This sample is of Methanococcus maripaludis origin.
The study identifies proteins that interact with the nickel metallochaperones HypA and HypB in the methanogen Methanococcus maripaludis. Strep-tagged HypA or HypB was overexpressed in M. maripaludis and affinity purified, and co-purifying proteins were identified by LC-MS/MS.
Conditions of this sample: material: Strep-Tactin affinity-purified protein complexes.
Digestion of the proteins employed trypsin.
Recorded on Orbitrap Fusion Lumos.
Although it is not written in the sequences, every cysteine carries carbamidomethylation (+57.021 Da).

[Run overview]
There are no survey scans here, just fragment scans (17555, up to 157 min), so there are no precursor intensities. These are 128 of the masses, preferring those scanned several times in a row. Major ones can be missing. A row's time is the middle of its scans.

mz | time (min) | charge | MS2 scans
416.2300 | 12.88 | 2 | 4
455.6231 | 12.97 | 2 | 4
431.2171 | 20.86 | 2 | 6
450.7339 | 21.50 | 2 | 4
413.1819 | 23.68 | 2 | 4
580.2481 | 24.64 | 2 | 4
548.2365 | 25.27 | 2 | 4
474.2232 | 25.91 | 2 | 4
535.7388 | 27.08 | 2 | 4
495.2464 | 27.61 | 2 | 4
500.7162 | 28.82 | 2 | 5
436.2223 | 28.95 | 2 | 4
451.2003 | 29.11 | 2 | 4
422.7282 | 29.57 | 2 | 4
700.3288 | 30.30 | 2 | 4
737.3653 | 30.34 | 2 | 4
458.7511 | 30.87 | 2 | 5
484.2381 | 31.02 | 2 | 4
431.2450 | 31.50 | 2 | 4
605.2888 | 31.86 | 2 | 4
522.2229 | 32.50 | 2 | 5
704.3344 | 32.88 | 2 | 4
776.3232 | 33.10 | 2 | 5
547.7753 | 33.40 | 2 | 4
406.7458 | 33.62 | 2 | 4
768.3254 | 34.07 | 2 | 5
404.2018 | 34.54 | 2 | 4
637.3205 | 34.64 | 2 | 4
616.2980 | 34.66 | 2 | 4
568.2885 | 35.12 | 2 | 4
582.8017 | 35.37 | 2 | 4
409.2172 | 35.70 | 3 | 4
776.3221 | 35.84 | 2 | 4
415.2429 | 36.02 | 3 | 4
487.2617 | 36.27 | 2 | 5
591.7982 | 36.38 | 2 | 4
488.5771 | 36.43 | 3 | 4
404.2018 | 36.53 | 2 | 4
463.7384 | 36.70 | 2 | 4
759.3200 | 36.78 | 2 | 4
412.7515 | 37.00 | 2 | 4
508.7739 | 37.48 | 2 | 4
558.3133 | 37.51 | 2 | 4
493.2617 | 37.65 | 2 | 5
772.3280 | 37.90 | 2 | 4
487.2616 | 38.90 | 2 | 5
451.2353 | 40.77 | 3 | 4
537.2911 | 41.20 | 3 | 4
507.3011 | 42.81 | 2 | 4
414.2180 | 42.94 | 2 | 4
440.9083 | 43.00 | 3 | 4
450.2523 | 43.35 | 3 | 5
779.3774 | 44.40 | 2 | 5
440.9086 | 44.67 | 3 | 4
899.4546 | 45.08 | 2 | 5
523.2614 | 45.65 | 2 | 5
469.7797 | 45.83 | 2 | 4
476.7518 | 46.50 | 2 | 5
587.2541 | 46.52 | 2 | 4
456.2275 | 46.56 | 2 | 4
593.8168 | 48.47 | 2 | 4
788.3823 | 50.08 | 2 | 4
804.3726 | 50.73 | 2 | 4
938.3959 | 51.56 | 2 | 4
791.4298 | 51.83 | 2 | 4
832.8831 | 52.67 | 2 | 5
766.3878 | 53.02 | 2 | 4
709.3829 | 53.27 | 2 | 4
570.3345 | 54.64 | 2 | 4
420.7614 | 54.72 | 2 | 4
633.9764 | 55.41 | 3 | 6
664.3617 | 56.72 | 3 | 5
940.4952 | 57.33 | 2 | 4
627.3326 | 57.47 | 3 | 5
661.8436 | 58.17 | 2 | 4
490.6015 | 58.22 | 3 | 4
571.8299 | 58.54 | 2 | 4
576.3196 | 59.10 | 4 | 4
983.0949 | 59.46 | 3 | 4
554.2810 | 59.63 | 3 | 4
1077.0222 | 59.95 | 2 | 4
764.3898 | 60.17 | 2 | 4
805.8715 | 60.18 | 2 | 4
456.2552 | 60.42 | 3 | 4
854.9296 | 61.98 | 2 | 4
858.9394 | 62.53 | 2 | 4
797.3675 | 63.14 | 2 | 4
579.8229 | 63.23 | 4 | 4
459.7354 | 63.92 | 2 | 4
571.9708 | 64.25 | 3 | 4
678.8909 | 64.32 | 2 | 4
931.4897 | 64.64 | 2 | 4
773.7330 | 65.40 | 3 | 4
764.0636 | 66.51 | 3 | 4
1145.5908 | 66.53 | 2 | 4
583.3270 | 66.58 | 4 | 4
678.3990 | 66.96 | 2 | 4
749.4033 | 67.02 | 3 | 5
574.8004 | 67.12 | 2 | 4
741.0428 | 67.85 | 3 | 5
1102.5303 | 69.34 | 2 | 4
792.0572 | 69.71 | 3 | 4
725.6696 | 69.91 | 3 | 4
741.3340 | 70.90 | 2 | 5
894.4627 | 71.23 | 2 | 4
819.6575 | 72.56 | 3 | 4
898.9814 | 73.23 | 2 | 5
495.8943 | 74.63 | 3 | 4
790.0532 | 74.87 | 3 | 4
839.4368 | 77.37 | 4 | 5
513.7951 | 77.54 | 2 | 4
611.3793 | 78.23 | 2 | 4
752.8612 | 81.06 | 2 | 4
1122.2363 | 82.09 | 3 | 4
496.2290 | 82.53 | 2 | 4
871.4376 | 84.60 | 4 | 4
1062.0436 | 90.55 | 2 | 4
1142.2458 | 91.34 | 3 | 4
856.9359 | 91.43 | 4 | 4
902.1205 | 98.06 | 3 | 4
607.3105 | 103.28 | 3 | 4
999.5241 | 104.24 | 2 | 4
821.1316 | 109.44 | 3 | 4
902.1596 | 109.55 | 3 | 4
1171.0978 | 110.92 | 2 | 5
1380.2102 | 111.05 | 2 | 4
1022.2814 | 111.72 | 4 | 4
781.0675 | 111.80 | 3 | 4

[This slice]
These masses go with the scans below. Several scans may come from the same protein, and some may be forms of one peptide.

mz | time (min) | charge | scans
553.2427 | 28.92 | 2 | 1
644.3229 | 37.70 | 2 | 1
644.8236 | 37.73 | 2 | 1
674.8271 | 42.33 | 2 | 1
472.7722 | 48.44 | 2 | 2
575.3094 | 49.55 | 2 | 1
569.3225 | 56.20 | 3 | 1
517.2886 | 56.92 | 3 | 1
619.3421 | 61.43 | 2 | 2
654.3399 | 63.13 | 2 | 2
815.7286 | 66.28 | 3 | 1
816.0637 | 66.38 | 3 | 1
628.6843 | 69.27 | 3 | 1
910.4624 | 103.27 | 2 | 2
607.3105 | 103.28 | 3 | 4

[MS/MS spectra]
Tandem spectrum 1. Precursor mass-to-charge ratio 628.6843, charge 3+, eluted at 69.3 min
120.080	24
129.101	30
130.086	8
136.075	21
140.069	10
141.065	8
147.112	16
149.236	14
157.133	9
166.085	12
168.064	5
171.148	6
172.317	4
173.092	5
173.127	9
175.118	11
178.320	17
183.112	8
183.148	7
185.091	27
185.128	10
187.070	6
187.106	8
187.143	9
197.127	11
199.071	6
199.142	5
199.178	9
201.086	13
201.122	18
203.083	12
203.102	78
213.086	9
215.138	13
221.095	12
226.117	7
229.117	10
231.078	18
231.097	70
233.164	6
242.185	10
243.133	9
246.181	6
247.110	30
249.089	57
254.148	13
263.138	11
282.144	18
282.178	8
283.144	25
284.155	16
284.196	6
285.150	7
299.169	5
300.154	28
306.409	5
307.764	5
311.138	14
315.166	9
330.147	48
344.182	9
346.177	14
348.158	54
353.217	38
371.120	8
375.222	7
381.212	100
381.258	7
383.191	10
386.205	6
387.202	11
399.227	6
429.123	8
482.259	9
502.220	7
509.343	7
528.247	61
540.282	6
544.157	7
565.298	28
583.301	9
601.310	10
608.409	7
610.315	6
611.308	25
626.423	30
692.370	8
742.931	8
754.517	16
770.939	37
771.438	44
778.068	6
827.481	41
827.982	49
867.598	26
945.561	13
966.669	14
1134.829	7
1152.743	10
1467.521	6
Assignments: 129.101 y(1)-H2O | 130.086 y(1)-NH3 | 147.112 y(1) | 203.102 a(2) | 213.086 b(2)-H2O | 231.097 b(2) | 246.181 y(2) | 282.144 int(EIG-H2O) | 284.196 int(GLL) | 300.154 int(EIG) | 344.182 b(3) | 383.191 b(4)-H2O | 387.202 int(TWV) | 626.423 y(6) | 754.517 y(7) | 770.939 y(14)²⁺ | 771.438 y(14)²⁺+i | 827.481 y(15)²⁺ | 827.982 y(15)²⁺+i | 867.598 y(8) | 966.669 y(9) | 1152.743 y(10)
Likeliest peptide: TEIGDDTWVIKPGLLVK
How sure: near certain, 99%
Also possible: none found
From: Replicative DNA helicase Mcm (HNP85_001465, A0A8T4CM71)

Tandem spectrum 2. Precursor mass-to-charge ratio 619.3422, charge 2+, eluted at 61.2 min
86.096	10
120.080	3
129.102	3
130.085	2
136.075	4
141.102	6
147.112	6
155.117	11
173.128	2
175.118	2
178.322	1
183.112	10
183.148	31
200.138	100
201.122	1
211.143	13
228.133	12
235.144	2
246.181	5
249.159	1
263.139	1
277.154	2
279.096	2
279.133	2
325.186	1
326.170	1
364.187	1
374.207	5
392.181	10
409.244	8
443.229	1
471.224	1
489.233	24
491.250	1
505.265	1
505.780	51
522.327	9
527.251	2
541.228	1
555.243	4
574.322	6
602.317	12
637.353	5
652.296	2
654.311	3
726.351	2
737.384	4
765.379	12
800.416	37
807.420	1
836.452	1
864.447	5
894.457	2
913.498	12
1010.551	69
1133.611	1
Assignments: 86.096 immonium L/I | 129.102 y(1)-H2O | 130.085 y(1)-NH3 | 136.075 immonium Y | 147.112 y(1) | 183.148 int(IP-CO) | 200.138 a(2) | 211.143 int(IP) | 228.133 b(2) | 235.144 int(YV-CO) | 246.181 y(2) | 249.159 int(IY-CO) | 263.139 int(YV) | 277.154 int(IY) | 279.096 int(YD) | 325.186 b(3) | 374.207 int(PIY) | 392.181 int(IYD) | 409.244 y(3) | 489.233 int(PIYD) | 491.250 int(DIYV) | 505.265 int(IYDI) | 505.780 y(8)²⁺ | 522.327 y(4) | 555.243 int(YDIY) | 602.317 int(PIYDI) | 637.353 y(5) | 765.379 int(PIYDIY) | 800.416 y(6) | 913.498 y(7) | 1010.551 y(8)
Likeliest peptide: NIPIYDIYVK
How sure: near certain, 99%
Also possible: none found
From: Replicative DNA helicase Mcm (HNP85_001465, A0A8T4CM71)

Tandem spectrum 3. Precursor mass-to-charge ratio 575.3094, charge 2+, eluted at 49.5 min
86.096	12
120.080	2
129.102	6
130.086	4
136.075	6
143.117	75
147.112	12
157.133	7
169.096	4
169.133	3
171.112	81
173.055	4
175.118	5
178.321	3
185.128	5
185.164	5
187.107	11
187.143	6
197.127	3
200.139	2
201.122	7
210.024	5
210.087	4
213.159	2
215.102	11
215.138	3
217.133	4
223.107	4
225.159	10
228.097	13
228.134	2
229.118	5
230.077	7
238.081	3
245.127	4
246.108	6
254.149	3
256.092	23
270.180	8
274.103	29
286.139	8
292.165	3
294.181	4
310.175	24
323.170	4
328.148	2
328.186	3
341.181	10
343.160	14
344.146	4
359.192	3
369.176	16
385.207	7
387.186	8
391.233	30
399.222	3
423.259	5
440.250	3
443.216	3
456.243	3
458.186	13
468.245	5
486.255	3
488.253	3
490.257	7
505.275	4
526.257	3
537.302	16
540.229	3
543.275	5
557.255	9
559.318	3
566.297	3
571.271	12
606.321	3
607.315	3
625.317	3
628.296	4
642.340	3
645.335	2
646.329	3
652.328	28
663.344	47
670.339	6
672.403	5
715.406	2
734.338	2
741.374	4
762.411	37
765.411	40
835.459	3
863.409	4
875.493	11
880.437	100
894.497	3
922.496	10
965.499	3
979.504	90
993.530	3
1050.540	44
Assignments: 86.096 immonium L/I | 129.102 y(1)-H2O | 130.086 y(1)-NH3 | 136.075 immonium Y | 143.117 a(2) | 147.112 y(1) | 171.112 b(2) | 187.107 int(VD-CO) | 200.139 int(NI-CO) | 201.122 int(DI-CO) | 215.102 int(VD) | 228.134 int(NI) | 229.118 int(DI) | 230.077 int(DN) | 270.180 b(3) | 286.139 int(AVD) | 292.165 y(2)-H2O | 310.175 y(2) | 328.186 int(VDI) | 343.160 int(IDN) | 344.146 int(DID) | 385.207 b(4) | 399.222 int(AVDI) | 423.259 y(3) | 456.243 int(IDNI) | 458.186 int(DIDN) | 490.257 y(8)²⁺ | 537.302 y(4) | 652.328 y(5) | 765.411 y(6) | 863.409 y(7)-NH3 | 880.437 y(7) | 979.504 y(8) | 1050.540 y(9)
Likeliest peptide: VAVDIDNIYK
How sure: near certain, 99%
Also possible: none found
From: Replicative DNA helicase Mcm (HNP85_001465, A0A8T4CM71)
Probable second peptide in the scan: DGTLVGTNPFK/2 at m/z 574.80, with 173.055 b(2) | 274.103 b(3) | 294.181 y(2) | 387.186 b(4) | 391.233 y(3) | 486.255 b(5) | 505.275 y(4) | 543.275 b(6) | 606.321 y(5) | 663.344 y(6) | 762.411 y(7) | 875.493 y(8)

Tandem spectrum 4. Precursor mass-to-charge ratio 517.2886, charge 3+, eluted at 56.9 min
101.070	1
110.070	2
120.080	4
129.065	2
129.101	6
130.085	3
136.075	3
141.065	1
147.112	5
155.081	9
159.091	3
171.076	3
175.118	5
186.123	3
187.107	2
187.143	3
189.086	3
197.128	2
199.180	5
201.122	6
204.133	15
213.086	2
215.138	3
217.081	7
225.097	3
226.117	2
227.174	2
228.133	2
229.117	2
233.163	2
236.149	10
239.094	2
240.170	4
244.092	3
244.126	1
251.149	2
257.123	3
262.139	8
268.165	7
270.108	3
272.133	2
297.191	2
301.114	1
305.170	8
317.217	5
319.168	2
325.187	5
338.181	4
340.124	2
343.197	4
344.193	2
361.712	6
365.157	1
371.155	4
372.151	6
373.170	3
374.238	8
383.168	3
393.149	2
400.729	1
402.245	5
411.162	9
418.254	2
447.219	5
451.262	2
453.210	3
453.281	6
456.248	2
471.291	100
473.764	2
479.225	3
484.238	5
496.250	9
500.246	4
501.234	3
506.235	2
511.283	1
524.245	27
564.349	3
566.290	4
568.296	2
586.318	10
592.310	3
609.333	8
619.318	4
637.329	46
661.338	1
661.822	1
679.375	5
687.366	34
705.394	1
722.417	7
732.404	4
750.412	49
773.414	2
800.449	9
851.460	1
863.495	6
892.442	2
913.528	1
Assignments: 110.070 immonium H | 129.101 y(1)-H2O | 130.085 y(1)-NH3 | 147.112 y(1) | 155.081 int(PG) | 186.123 y(2)-H2O | 187.107 y(2)-NH3 | 187.143 int(IT-CO) | 189.086 int(TD-CO) | 197.128 int(IT-H2O) | 199.180 int(LL-CO) | 204.133 y(2) | 213.086 int(DP) | 215.138 int(IT) | 217.081 int(TD) | 225.097 int(SH) | 227.174 int(LL) | 228.133 int(GIG) | 236.149 y(5)²⁺ | 251.149 int(HL) | 268.165 int(PGI) | 270.108 int(DPG) | 317.217 y(3) | 319.168 b(6)²⁺ | 325.187 int(PGIG) | 338.181 int(SHL) | 340.124 int(DSH) | 371.155 int(TDPG) | 374.238 y(4) | 383.168 a(4) | 393.149 b(4)-H2O | 400.729 y(8)²⁺ | 411.162 b(4) | 451.262 int(SHLL) | 453.210 int(DSHL) | 471.291 y(5) | 496.250 a(5) | 506.235 b(5)-H2O | 511.283 parent-H2O³⁺ | 524.245 b(5) | 586.318 y(6) | 609.333 a(6) | 619.318 b(6)-H2O | 637.329 b(6) | 687.366 y(7) | 722.417 a(7) | 732.404 b(7)-H2O | 750.412 b(7) | 800.449 y(8) | 863.495 b(8) | 913.528 y(9)
Likeliest peptide: ADSHLLLITDPGIGK
How sure: near certain, 99%
Also possible: none found
From: Replicative DNA helicase Mcm (HNP85_001465, A0A8T4CM71)

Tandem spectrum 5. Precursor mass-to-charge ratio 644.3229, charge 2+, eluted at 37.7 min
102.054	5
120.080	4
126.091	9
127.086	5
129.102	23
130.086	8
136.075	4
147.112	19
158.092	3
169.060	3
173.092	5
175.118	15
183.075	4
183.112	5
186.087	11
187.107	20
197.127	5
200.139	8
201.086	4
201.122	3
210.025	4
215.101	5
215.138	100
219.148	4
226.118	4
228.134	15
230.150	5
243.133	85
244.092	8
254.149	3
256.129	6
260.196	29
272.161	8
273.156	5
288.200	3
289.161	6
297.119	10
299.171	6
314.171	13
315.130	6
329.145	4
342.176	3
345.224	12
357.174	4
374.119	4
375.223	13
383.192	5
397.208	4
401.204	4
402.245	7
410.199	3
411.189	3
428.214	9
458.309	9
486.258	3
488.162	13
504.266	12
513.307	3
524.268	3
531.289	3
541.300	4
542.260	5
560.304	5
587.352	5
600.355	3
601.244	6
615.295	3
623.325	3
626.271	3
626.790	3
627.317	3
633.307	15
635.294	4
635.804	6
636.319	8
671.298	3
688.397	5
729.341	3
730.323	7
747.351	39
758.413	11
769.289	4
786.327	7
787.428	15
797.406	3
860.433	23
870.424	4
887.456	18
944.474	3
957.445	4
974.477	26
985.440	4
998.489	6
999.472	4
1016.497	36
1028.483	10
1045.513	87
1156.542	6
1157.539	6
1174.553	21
Assignments: 102.054 immonium E | 129.102 y(1)-H2O | 130.086 y(1)-NH3 | 147.112 y(1) | 158.092 int(AN-CO) | 173.092 int(EA-CO) | 183.075 int(EA-H2O) | 186.087 int(AN) | 200.139 int(NL-CO) | 201.086 int(EA) | 215.138 a(2) | 228.134 int(NL) | 243.133 b(2) | 244.092 int(NE) | 260.196 y(2) | 297.119 int(EAN-H2O) | 299.171 int(ANL) | 314.171 b(3) | 315.130 int(EAN) | 342.176 int(NLN) | 357.174 int(LNE) | 374.119 int(EED) | 375.223 y(3) | 410.199 b(4)-H2O | 411.189 b(4)-NH3 | 428.214 b(4) | 486.258 y(4)-H2O | 488.162 int(NEED) | 504.266 y(4) | 524.268 b(5)-NH3 | 541.300 b(5) | 615.295 y(5)-H2O | 633.307 y(5) | 635.804 parent-NH3²⁺ | 729.341 y(6)-H2O | 730.323 y(6)-NH3 | 747.351 y(6) | 860.433 y(7) | 957.445 y(8)-NH3 | 974.477 y(8) | 1028.483 y(9)-NH3 | 1045.513 y(9) | 1156.542 y(10)-H2O | 1157.539 y(10)-NH3 | 1174.553 y(10)
Likeliest peptide: IEANLNEEDIK
How sure: near certain, 99%
Also possible: none found
From: Replicative DNA helicase Mcm (HNP85_001465, A0A8T4CM71)

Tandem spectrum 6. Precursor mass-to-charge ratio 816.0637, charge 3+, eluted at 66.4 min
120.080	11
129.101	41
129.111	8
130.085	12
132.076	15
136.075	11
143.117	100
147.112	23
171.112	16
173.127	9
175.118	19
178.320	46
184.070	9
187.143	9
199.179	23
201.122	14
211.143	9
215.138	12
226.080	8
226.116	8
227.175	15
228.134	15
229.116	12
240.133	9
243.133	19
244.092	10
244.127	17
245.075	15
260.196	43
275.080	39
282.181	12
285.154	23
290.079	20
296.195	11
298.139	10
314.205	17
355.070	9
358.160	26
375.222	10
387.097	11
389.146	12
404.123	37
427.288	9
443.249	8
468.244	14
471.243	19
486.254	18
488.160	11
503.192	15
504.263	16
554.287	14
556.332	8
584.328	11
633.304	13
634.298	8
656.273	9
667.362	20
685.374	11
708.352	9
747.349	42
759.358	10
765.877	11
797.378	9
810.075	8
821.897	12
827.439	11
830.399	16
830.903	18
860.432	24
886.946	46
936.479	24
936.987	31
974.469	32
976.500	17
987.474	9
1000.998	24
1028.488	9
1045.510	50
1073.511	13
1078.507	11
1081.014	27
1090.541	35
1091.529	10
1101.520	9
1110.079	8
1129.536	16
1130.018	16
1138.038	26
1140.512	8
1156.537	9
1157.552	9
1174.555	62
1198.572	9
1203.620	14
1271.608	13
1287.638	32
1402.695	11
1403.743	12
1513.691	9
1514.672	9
Assignments: 129.101 y(1)-H2O | 130.085 y(1)-NH3 | 143.117 a(2) | 147.112 y(1) | 171.112 b(2) | 201.122 int(EV-CO) | 215.138 int(LE-CO) | 226.080 int(NE-H2O) | 228.134 int(IN) | 229.116 int(EV) | 243.133 int(LE) | 244.092 int(NE) | 244.127 int(DK) | 245.075 int(ED) | 260.196 y(2) | 275.080 int(NC) | 285.154 b(3) | 290.079 int(CE) | 358.160 int(LED) | 375.222 y(3) | 389.146 int(CEV) | 404.123 int(NCE) | 471.243 int(EVLE) | 486.254 y(4)-H2O | 488.160 int(NEED) | 503.192 int(NCEV) | 504.263 y(4) | 633.304 y(5) | 656.273 b(6)-NH3 | 747.349 y(6) | 765.877 y(13)²⁺ | 821.897 y(14)-NH3²⁺ | 830.399 y(14)²⁺ | 830.903 y(14)²⁺+i | 860.432 y(7) | 886.946 y(15)²⁺ | 936.479 y(16)²⁺ | 936.987 y(16)²⁺+i | 974.469 y(8) | 1000.998 y(17)²⁺ | 1028.488 y(9)-NH3 | 1045.510 y(9) | 1081.014 y(18)²⁺ | 1138.038 y(19)²⁺ | 1156.537 y(10)-H2O | 1174.555 y(10) | 1287.638 y(11)
Likeliest peptide: GINCEVLEDKIEANLNEEDIK selected as M+1
How sure: near certain, 99%
Also possible: none found
From: Replicative DNA helicase Mcm (HNP85_001465, A0A8T4CM71)

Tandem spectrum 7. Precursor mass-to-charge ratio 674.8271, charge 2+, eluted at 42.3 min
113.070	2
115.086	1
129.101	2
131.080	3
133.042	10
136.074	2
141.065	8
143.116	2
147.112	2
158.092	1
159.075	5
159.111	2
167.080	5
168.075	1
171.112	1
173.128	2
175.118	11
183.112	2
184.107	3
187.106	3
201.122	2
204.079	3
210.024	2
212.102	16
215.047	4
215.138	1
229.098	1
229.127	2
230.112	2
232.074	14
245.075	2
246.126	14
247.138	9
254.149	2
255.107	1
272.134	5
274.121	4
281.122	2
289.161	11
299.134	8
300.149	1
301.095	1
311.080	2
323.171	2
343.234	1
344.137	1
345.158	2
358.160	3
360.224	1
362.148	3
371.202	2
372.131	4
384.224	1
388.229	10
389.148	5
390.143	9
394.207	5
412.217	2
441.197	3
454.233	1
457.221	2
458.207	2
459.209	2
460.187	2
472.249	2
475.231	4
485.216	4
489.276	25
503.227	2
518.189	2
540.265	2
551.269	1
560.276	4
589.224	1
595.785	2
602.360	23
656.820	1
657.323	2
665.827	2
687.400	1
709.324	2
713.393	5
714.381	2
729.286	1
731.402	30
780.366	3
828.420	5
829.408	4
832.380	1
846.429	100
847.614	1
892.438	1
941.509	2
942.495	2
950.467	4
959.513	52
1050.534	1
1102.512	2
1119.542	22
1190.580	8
Assignments: 131.080 a(2) | 133.042 immonium C(cam) | 141.065 b(2)-H2O | 158.092 y(1)-NH3 | 159.075 b(2) | 173.128 int(TV-CO) | 175.118 y(1) | 183.112 int(TV-H2O) | 201.122 int(TV) | 204.079 int(AC-CO) | 212.102 b(3)-H2O | 215.138 int(LT) | 230.112 b(3) | 232.074 int(AC) | 245.075 int(DE) | 246.126 int(CI-CO) | 272.134 y(2)-NH3 | 274.121 int(CI) | 289.161 y(2) | 345.158 int(ACI) | 358.160 int(IDE) | 362.148 a(4) | 371.202 y(3)-NH3 | 372.131 b(4)-H2O | 388.229 y(3) | 389.148 int(CID) | 390.143 b(4) | 459.209 int(DELT) | 460.187 int(ACID) | 472.249 y(4)-NH3 | 475.231 a(5) | 485.216 b(5)-H2O | 489.276 y(4) | 503.227 b(5) | 518.189 int(CIDE) | 551.269 y(9)-H2O²⁺ | 560.276 y(9)²⁺ | 602.360 y(5) | 665.827 parent-H2O²⁺ | 713.393 y(6)-H2O | 714.381 y(6)-NH3 | 729.286 b(7)-H2O | 731.402 y(6) | 828.420 y(7)-H2O | 829.408 y(7)-NH3 | 846.429 y(7) | 941.509 y(8)-H2O | 959.513 y(8) | 1102.512 y(9)-NH3 | 1119.542 y(9) | 1190.580 y(10)
Likeliest peptide: GTACIDELTVNR
How sure: near certain, 99%
Also possible: none found
From: Replicative DNA helicase Mcm (HNP85_001465, A0A8T4CM71)

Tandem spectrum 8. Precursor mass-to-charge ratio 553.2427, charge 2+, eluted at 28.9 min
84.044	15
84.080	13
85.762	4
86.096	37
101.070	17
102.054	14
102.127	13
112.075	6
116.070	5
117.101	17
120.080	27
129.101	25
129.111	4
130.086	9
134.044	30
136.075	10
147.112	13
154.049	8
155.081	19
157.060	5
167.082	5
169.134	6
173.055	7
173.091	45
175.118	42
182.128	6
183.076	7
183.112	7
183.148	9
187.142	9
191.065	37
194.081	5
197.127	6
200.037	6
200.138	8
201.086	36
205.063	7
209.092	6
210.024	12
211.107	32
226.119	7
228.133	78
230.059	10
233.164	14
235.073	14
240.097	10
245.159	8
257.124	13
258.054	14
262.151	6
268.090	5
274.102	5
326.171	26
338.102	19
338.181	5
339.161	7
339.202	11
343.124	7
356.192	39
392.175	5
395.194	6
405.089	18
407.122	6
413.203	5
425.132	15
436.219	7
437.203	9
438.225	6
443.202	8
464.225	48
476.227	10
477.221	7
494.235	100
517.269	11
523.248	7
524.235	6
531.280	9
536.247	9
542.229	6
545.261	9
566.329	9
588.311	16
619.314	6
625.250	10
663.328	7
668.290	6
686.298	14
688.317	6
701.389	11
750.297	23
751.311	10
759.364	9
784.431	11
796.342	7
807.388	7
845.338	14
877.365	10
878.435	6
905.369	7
Assignments: 84.044 immonium Q-NH3 | 86.096 immonium L/I | 101.070 immonium Q | 134.044 y(1) | 173.055 y(2)-H2O | 191.065 y(2) | 200.138 a(2) | 211.107 b(2)-NH3 | 228.133 b(2) | 274.102 y(3)-CH4SO | 326.171 int(PLD) | 338.102 y(3) | 338.181 b(3)-H2O | 339.161 b(3)-NH3 | 339.202 int(QPL) | 356.192 b(3) | 407.122 y(4)-H2O | 413.203 int(PLDS) | 425.132 y(4) | 436.219 b(4)-NH3 | 566.329 b(5) | 686.298 y(7)-CH4SO | 750.297 y(7)
Likeliest peptide: VQQPLDSM[Oxidation]GD
How sure: near certain, 99%
Also possible: none found
From: Replicative DNA helicase Mcm (HNP85_001465, A0A8T4CM71)

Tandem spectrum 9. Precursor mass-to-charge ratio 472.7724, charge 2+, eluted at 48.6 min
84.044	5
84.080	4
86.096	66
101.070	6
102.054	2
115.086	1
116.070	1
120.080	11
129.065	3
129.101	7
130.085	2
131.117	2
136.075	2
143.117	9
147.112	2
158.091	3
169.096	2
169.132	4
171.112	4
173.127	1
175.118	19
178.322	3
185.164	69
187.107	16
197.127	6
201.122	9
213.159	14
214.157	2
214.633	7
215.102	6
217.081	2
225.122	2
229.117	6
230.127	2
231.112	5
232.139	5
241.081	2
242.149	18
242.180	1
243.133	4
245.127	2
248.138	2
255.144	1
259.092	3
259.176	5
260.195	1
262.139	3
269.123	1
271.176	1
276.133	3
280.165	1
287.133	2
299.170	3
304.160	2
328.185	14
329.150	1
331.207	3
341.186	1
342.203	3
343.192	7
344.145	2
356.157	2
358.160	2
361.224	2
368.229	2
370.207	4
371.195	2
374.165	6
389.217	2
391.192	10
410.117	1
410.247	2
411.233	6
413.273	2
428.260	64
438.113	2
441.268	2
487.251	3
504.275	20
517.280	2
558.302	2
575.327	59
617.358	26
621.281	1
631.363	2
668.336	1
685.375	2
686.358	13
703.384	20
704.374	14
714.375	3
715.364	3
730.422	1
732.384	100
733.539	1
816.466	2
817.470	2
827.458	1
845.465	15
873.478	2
Assignments: 84.044 immonium E-H2O | 86.096 immonium L/I | 102.054 immonium E | 158.091 y(1)-NH3 | 173.127 int(LS-CO) | 175.118 y(1) | 185.164 a(2) | 201.122 int(LS) | 213.159 b(2) | 217.081 int(SE) | 229.117 int(ID) | 287.133 y(2)-NH3 | 304.160 y(2) | 328.185 b(3) | 342.203 int(IDI) | 374.165 y(3)-NH3 | 391.192 y(3) | 413.273 a(4) | 441.268 b(4) | 487.251 y(4)-NH3 | 504.275 y(4) | 617.358 y(5) | 714.375 y(6)-H2O | 715.364 y(6)-NH3 | 732.384 y(6) | 827.458 y(7)-H2O | 845.465 y(7)
Likeliest peptide: VIDILSER
How sure: near certain, 99%
Also possible: none found
From: Replicative DNA helicase Mcm (HNP85_001465, A0A8T4CM71)

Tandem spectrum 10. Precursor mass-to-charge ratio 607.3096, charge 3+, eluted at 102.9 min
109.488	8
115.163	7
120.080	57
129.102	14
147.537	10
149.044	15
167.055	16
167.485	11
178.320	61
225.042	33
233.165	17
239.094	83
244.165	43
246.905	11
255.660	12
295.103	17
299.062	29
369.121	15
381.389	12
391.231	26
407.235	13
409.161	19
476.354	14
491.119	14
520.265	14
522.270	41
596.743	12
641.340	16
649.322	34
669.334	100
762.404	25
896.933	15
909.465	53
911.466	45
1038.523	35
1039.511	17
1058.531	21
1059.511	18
Assignments: 120.080 immonium F | 129.102 y(1)-H2O | 244.165 y(2) | 391.231 y(3) | 407.235 b(4) | 522.270 b(5) | 641.340 a(6) | 649.322 y(5) | 669.334 b(6) | 762.404 y(6) | 909.465 y(7) | 911.466 b(8) | 1038.523 y(8) | 1058.531 b(9)
Likeliest peptide: HGVIDFIEFLEEFPK
How sure: near certain, 99%
Also possible: none found
From: Replicative DNA helicase Mcm (HNP85_001465, A0A8T4CM71)

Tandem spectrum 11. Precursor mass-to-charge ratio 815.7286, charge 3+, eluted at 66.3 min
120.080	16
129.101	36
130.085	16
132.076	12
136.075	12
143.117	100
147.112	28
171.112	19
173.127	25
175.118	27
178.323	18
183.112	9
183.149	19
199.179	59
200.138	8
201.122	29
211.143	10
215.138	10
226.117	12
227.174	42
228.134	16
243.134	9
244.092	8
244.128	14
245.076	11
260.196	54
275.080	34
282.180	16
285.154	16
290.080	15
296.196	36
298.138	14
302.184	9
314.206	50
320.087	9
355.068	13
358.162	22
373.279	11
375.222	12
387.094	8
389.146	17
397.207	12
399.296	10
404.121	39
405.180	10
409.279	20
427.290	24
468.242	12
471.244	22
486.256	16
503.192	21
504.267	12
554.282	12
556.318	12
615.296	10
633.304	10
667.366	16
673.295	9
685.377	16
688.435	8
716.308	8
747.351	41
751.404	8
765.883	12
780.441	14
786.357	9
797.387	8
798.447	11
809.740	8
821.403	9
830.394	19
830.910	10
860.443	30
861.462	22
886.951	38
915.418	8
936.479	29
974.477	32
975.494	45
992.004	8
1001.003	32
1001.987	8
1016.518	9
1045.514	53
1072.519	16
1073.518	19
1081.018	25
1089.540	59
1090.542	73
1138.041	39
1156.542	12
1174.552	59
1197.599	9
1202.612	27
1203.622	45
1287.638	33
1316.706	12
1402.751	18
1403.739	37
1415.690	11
Compared with scan 5, the neutral mass is about 1157.53 Da heavier. Recurring here: that scan's y(3), y(4), y(5), y(6), y(7), y(8), y(9) and y(10).
Assignments: 129.101 y(1)-H2O | 130.085 y(1)-NH3 | 143.117 a(2) | 147.112 y(1) | 171.112 b(2) | 260.196 y(2) | 285.154 b(3) | 358.162 int(LED) | 375.222 y(3) | 389.146 int(CEV) | 404.121 int(NCE) | 471.244 int(EVLE) | 486.256 y(4)-H2O | 503.192 int(NCEV) | 504.267 y(4) | 615.296 y(5)-H2O | 633.304 y(5) | 673.295 b(6) | 747.351 y(6) | 765.883 y(13)²⁺ | 821.403 y(14)-H2O²⁺ | 830.394 y(14)²⁺ | 860.443 y(7) | 886.951 y(15)²⁺ | 915.418 b(8) | 936.479 y(16)²⁺ | 974.477 y(8) | 992.004 y(17)-H2O²⁺ | 1001.003 y(17)²⁺ | 1045.514 y(9) | 1081.018 y(18)²⁺ | 1138.041 y(19)²⁺ | 1156.542 y(10)-H2O | 1174.552 y(10) | 1287.638 y(11)
Likeliest peptide: GINCEVLEDKIEANLNEEDIK
How sure: near certain, 99%
Also possible: none found
From: Replicative DNA helicase Mcm (HNP85_001465, A0A8T4CM71)
Probable second peptide in the scan: IISLLNDGDESVILK/2 at m/z 814.96, with 227.174 b(2) | 314.206 b(3) | 373.279 y(3) | 427.290 b(4) | 975.494 y(9) | 1089.540 y(10)

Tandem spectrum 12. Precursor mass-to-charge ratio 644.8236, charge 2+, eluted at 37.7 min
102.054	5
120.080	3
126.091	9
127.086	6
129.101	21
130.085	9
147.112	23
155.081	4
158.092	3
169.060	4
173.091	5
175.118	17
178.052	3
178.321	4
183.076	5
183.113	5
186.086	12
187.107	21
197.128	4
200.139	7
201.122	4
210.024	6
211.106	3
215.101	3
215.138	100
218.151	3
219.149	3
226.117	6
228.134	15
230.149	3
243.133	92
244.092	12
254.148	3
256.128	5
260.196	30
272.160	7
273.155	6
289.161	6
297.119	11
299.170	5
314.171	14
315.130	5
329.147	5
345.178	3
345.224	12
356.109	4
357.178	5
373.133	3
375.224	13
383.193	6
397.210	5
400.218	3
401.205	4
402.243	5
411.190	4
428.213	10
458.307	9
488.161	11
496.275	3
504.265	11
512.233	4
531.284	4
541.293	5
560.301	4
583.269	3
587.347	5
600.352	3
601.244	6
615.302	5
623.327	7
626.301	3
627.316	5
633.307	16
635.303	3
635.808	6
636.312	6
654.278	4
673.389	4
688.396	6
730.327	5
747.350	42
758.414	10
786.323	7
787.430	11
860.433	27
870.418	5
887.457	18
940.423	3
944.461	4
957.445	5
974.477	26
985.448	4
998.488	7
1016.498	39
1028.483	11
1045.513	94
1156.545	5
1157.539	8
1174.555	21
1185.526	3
Assignments: 102.054 immonium E | 129.101 y(1)-H2O | 130.085 y(1)-NH3 | 147.112 y(1) | 158.092 int(AN-CO) | 186.086 int(AN) | 200.139 int(NL-CO) | 215.138 a(2) | 228.134 int(NL) | 243.133 b(2) | 244.092 int(NE) | 260.196 y(2) | 297.119 int(EAN-H2O) | 299.170 int(ANL) | 314.171 b(3) | 315.130 int(EAN) | 357.178 int(LNE) | 373.133 int(NEE) | 375.224 y(3) | 400.218 a(4) | 411.190 b(4)-NH3 | 428.213 b(4) | 488.161 int(NEED) | 504.265 y(4) | 541.293 b(5) | 615.302 y(5)-H2O | 633.307 y(5) | 635.808 parent-NH3²⁺ | 636.312 parent-NH3²⁺+i | 730.327 y(6)-NH3 | 747.350 y(6) | 860.433 y(7) | 957.445 y(8)-NH3 | 974.477 y(8) | 1028.483 y(9)-NH3 | 1045.513 y(9) | 1156.545 y(10)-H2O | 1157.539 y(10)-NH3 | 1174.555 y(10)
Likeliest peptide: IEANLNEEDIK selected as M+1
How sure: near certain, 99%
Also possible: none found
From: Replicative DNA helicase Mcm (HNP85_001465, A0A8T4CM71)

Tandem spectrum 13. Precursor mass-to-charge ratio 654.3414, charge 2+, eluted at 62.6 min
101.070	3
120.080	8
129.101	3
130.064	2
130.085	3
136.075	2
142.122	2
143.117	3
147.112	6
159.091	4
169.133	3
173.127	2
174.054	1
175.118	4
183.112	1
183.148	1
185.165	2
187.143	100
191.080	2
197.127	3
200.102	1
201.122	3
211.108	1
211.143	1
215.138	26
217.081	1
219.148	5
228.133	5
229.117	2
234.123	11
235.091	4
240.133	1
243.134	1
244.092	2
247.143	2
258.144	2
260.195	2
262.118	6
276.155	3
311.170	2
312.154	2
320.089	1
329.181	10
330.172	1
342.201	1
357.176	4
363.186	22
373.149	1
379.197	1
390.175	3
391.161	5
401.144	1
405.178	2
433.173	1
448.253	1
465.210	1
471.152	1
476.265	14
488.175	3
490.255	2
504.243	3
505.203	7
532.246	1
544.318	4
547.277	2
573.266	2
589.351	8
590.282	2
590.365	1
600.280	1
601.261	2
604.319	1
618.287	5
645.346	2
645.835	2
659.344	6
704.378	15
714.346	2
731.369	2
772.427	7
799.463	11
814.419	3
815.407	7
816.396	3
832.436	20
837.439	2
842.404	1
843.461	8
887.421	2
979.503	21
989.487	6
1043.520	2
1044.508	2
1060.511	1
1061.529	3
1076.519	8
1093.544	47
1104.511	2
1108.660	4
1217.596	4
Assignments: 101.070 immonium Q | 120.080 immonium F | 129.101 y(1)-H2O | 130.085 y(1)-NH3 | 147.112 y(1) | 173.127 int(IS-CO) | 183.112 int(IS-H2O) | 187.143 a(2) | 197.127 b(2)-H2O | 201.122 int(IS) | 215.138 b(2) | 217.081 int(SE) | 228.133 int(LN) | 229.117 int(DI) | 234.123 int(NF-CO) | 244.092 int(QD) | 258.144 y(2)-H2O | 262.118 int(NF) | 276.155 y(2) | 311.170 b(3)-H2O | 312.154 b(3)-NH3 | 329.181 b(3) | 342.201 int(DII) | 357.176 int(QDI) | 363.186 y(3) | 390.175 int(NFQ) | 391.161 int(FQD) | 476.265 y(4) | 490.255 y(8)²⁺ | 504.243 int(FQDI) | 505.203 int(NFQD) | 547.277 y(9)²⁺ | 589.351 y(5) | 645.835 parent-NH3²⁺ | 704.378 y(6) | 815.407 y(7)-NH3 | 832.436 y(7) | 979.503 y(8) | 1076.519 y(9)-NH3 | 1093.544 y(9)
Likeliest peptide: TLNFQDIISEK
How sure: near certain, 99%
Also possible: none found
From: Replicative DNA helicase Mcm (HNP85_001465, A0A8T4CM71)

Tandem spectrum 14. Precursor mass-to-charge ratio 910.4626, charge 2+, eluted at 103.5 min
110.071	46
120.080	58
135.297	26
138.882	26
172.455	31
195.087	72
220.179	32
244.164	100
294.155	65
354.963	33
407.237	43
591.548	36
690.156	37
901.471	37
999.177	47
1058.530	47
The same neutral mass as scan 10, at another charge. The peaks in common include scan 10's b(4), b(9) and y(2).
Assignments: 110.071 immonium H | 120.080 immonium F | 195.087 b(2) | 244.164 y(2) | 294.155 b(3) | 407.237 b(4) | 1058.530 b(9)
Likeliest peptide: HGVIDFIEFLEEFPK
How sure: very likely, 90%
Also possible: none found
From: Replicative DNA helicase Mcm (HNP85_001465, A0A8T4CM71)

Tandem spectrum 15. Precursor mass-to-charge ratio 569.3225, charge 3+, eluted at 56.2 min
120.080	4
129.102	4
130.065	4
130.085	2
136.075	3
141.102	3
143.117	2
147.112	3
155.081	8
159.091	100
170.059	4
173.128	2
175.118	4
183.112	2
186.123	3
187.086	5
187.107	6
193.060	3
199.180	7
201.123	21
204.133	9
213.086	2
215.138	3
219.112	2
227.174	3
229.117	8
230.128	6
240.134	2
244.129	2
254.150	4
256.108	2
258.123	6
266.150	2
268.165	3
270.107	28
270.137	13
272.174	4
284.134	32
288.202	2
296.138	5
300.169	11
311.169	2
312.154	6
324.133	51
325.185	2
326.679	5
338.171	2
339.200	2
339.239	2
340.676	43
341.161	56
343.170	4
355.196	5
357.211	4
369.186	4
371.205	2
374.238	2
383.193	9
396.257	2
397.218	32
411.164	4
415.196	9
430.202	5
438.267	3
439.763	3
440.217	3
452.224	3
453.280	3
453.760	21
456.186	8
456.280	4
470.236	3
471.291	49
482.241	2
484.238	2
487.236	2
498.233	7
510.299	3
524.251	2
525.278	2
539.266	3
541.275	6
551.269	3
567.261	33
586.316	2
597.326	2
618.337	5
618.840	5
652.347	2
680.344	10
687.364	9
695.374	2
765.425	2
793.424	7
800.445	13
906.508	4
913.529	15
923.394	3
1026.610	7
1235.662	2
Compared with scan 4, the neutral mass is about 156.10 Da heavier. The peaks in common include that scan's y(1), y(2), y(4), y(5), y(6), y(7), y(8) and y(9). Moved by the same mass, divided by the ion's charge: that scan's b(4) to 567.261 (b(5) here), b(5) to 680.344 (b(6) here), b(6) to 793.424 (b(7) here), b(6)²⁺ to 397.218 (b(7)²⁺ here), b(7) to 906.508 (b(8) here).
Assignments: 129.102 y(1)-H2O | 130.085 y(1)-NH3 | 147.112 y(1) | 186.123 y(2)-H2O | 187.107 y(2)-NH3 | 204.133 y(2) | 268.165 int(PGI) | 270.107 int(DPG) | 284.134 b(5)²⁺ | 325.185 int(PGIG) | 340.676 b(6)²⁺ | 343.170 b(3) | 357.211 y(4)-NH3 | 374.238 y(4) | 383.193 int(DPGI) | 397.218 b(7)²⁺ | 430.202 b(4) | 453.760 b(8)²⁺ | 471.291 y(5) | 510.299 b(9)²⁺ | 539.266 a(5) | 567.261 b(5) | 586.316 y(6) | 618.337 b(11)²⁺ | 618.840 b(11)²⁺+i | 652.347 a(6) | 680.344 b(6) | 687.364 y(7) | 695.374 b(13)²⁺ | 793.424 b(7) | 800.445 y(8) | 906.508 b(8) | 913.529 y(9) | 1026.610 y(10) | 1235.662 b(11)
Likeliest peptide: RADSHLLLITDPGIGK
How sure: near certain, 99%
Also possible: none found
From: Replicative DNA helicase Mcm (HNP85_001465, A0A8T4CM71)

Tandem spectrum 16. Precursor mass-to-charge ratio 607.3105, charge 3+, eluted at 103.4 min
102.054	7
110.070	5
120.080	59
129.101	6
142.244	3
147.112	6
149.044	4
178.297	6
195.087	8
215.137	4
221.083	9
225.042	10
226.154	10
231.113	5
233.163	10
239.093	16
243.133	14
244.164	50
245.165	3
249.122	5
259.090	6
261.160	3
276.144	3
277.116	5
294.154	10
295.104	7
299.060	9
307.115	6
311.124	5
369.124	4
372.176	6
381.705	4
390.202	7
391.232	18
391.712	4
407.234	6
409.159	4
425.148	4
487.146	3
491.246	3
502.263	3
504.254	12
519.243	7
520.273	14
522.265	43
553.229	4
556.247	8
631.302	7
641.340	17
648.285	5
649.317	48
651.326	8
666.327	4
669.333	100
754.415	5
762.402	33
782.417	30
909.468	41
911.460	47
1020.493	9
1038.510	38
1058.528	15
Same neutral mass as scan 14, at another charge and at about the same time. Recurring here: scan 14's b(2), b(3), b(9) and y(2).
Assignments: 102.054 immonium E | 110.070 immonium H | 120.080 immonium F | 129.101 y(1)-H2O | 147.112 y(1) | 195.087 b(2) | 215.137 int(IE-CO) | 226.154 y(2)-H2O | 233.163 int(FI-CO) | 243.133 int(IE) | 244.164 y(2) | 245.165 y(2)+i | 249.122 int(EF-CO) | 259.090 int(EE) | 261.160 int(FI) | 276.144 b(3)-H2O | 277.116 int(EF) | 294.154 b(3) | 372.176 int(LEE) | 381.705 y(6)²⁺ | 390.202 int(FIE) | 391.232 y(3) | 391.712 b(7)²⁺ | 502.263 y(4)-H2O | 504.254 b(5)-H2O | 519.243 int(EFLE) | 520.273 y(4) | 522.265 b(5) | 631.302 y(5)-H2O | 641.340 a(6) | 649.317 y(5) | 651.326 b(6)-H2O | 669.333 b(6) | 762.402 y(6) | 782.417 b(7) | 909.468 y(7) | 911.460 b(8) | 1020.493 y(8)-H2O | 1038.510 y(8) | 1058.528 b(9)
Likeliest peptide: HGVIDFIEFLEEFPK
How sure: near certain, 99%
Also possible: none found
From: Replicative DNA helicase Mcm (HNP85_001465, A0A8T4CM71)

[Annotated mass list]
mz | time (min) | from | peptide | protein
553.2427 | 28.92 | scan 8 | VQQPLDSM[Oxidation]GD | Replicative DNA helicase Mcm (A0A8T4CM71)
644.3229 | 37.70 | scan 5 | IEANLNEEDIK | Replicative DNA helicase Mcm (A0A8T4CM71)
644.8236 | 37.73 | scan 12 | IEANLNEEDIK selected as M+1 | Replicative DNA helicase Mcm (A0A8T4CM71)
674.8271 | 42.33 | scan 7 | GTACIDELTVNR | Replicative DNA helicase Mcm (A0A8T4CM71)
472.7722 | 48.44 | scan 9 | VIDILSER | Replicative DNA helicase Mcm (A0A8T4CM71)
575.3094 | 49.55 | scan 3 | VAVDIDNIYK | Replicative DNA helicase Mcm (A0A8T4CM71)
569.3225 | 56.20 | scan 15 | RADSHLLLITDPGIGK | Replicative DNA helicase Mcm (A0A8T4CM71)
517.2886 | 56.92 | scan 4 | ADSHLLLITDPGIGK | Replicative DNA helicase Mcm (A0A8T4CM71)
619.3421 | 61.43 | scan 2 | NIPIYDIYVK | Replicative DNA helicase Mcm (A0A8T4CM71)
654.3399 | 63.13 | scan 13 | TLNFQDIISEK | Replicative DNA helicase Mcm (A0A8T4CM71)
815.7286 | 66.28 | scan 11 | GINCEVLEDKIEANLNEEDIK | Replicative DNA helicase Mcm (A0A8T4CM71)
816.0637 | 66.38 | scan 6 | GINCEVLEDKIEANLNEEDIK selected as M+1 | Replicative DNA helicase Mcm (A0A8T4CM71)
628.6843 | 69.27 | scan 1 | TEIGDDTWVIKPGLLVK | Replicative DNA helicase Mcm (A0A8T4CM71)
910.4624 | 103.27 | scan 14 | HGVIDFIEFLEEFPK | Replicative DNA helicase Mcm (A0A8T4CM71)
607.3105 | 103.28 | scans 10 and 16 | HGVIDFIEFLEEFPK | Replicative DNA helicase Mcm (A0A8T4CM71)

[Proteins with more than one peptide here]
- Scans 1, 2, 3, 4, 5, 6, 7, 8, 9, 10, 11, 12, 13, 14, 15 and 16: 12 peptides of Replicative DNA helicase Mcm (HNP85_001465, A0A8T4CM71). These scans cover residues 19-29, 32-56, 184-193, 230-260, 271-278, 307-322, 357-373 and 377-388 of its 672 residues.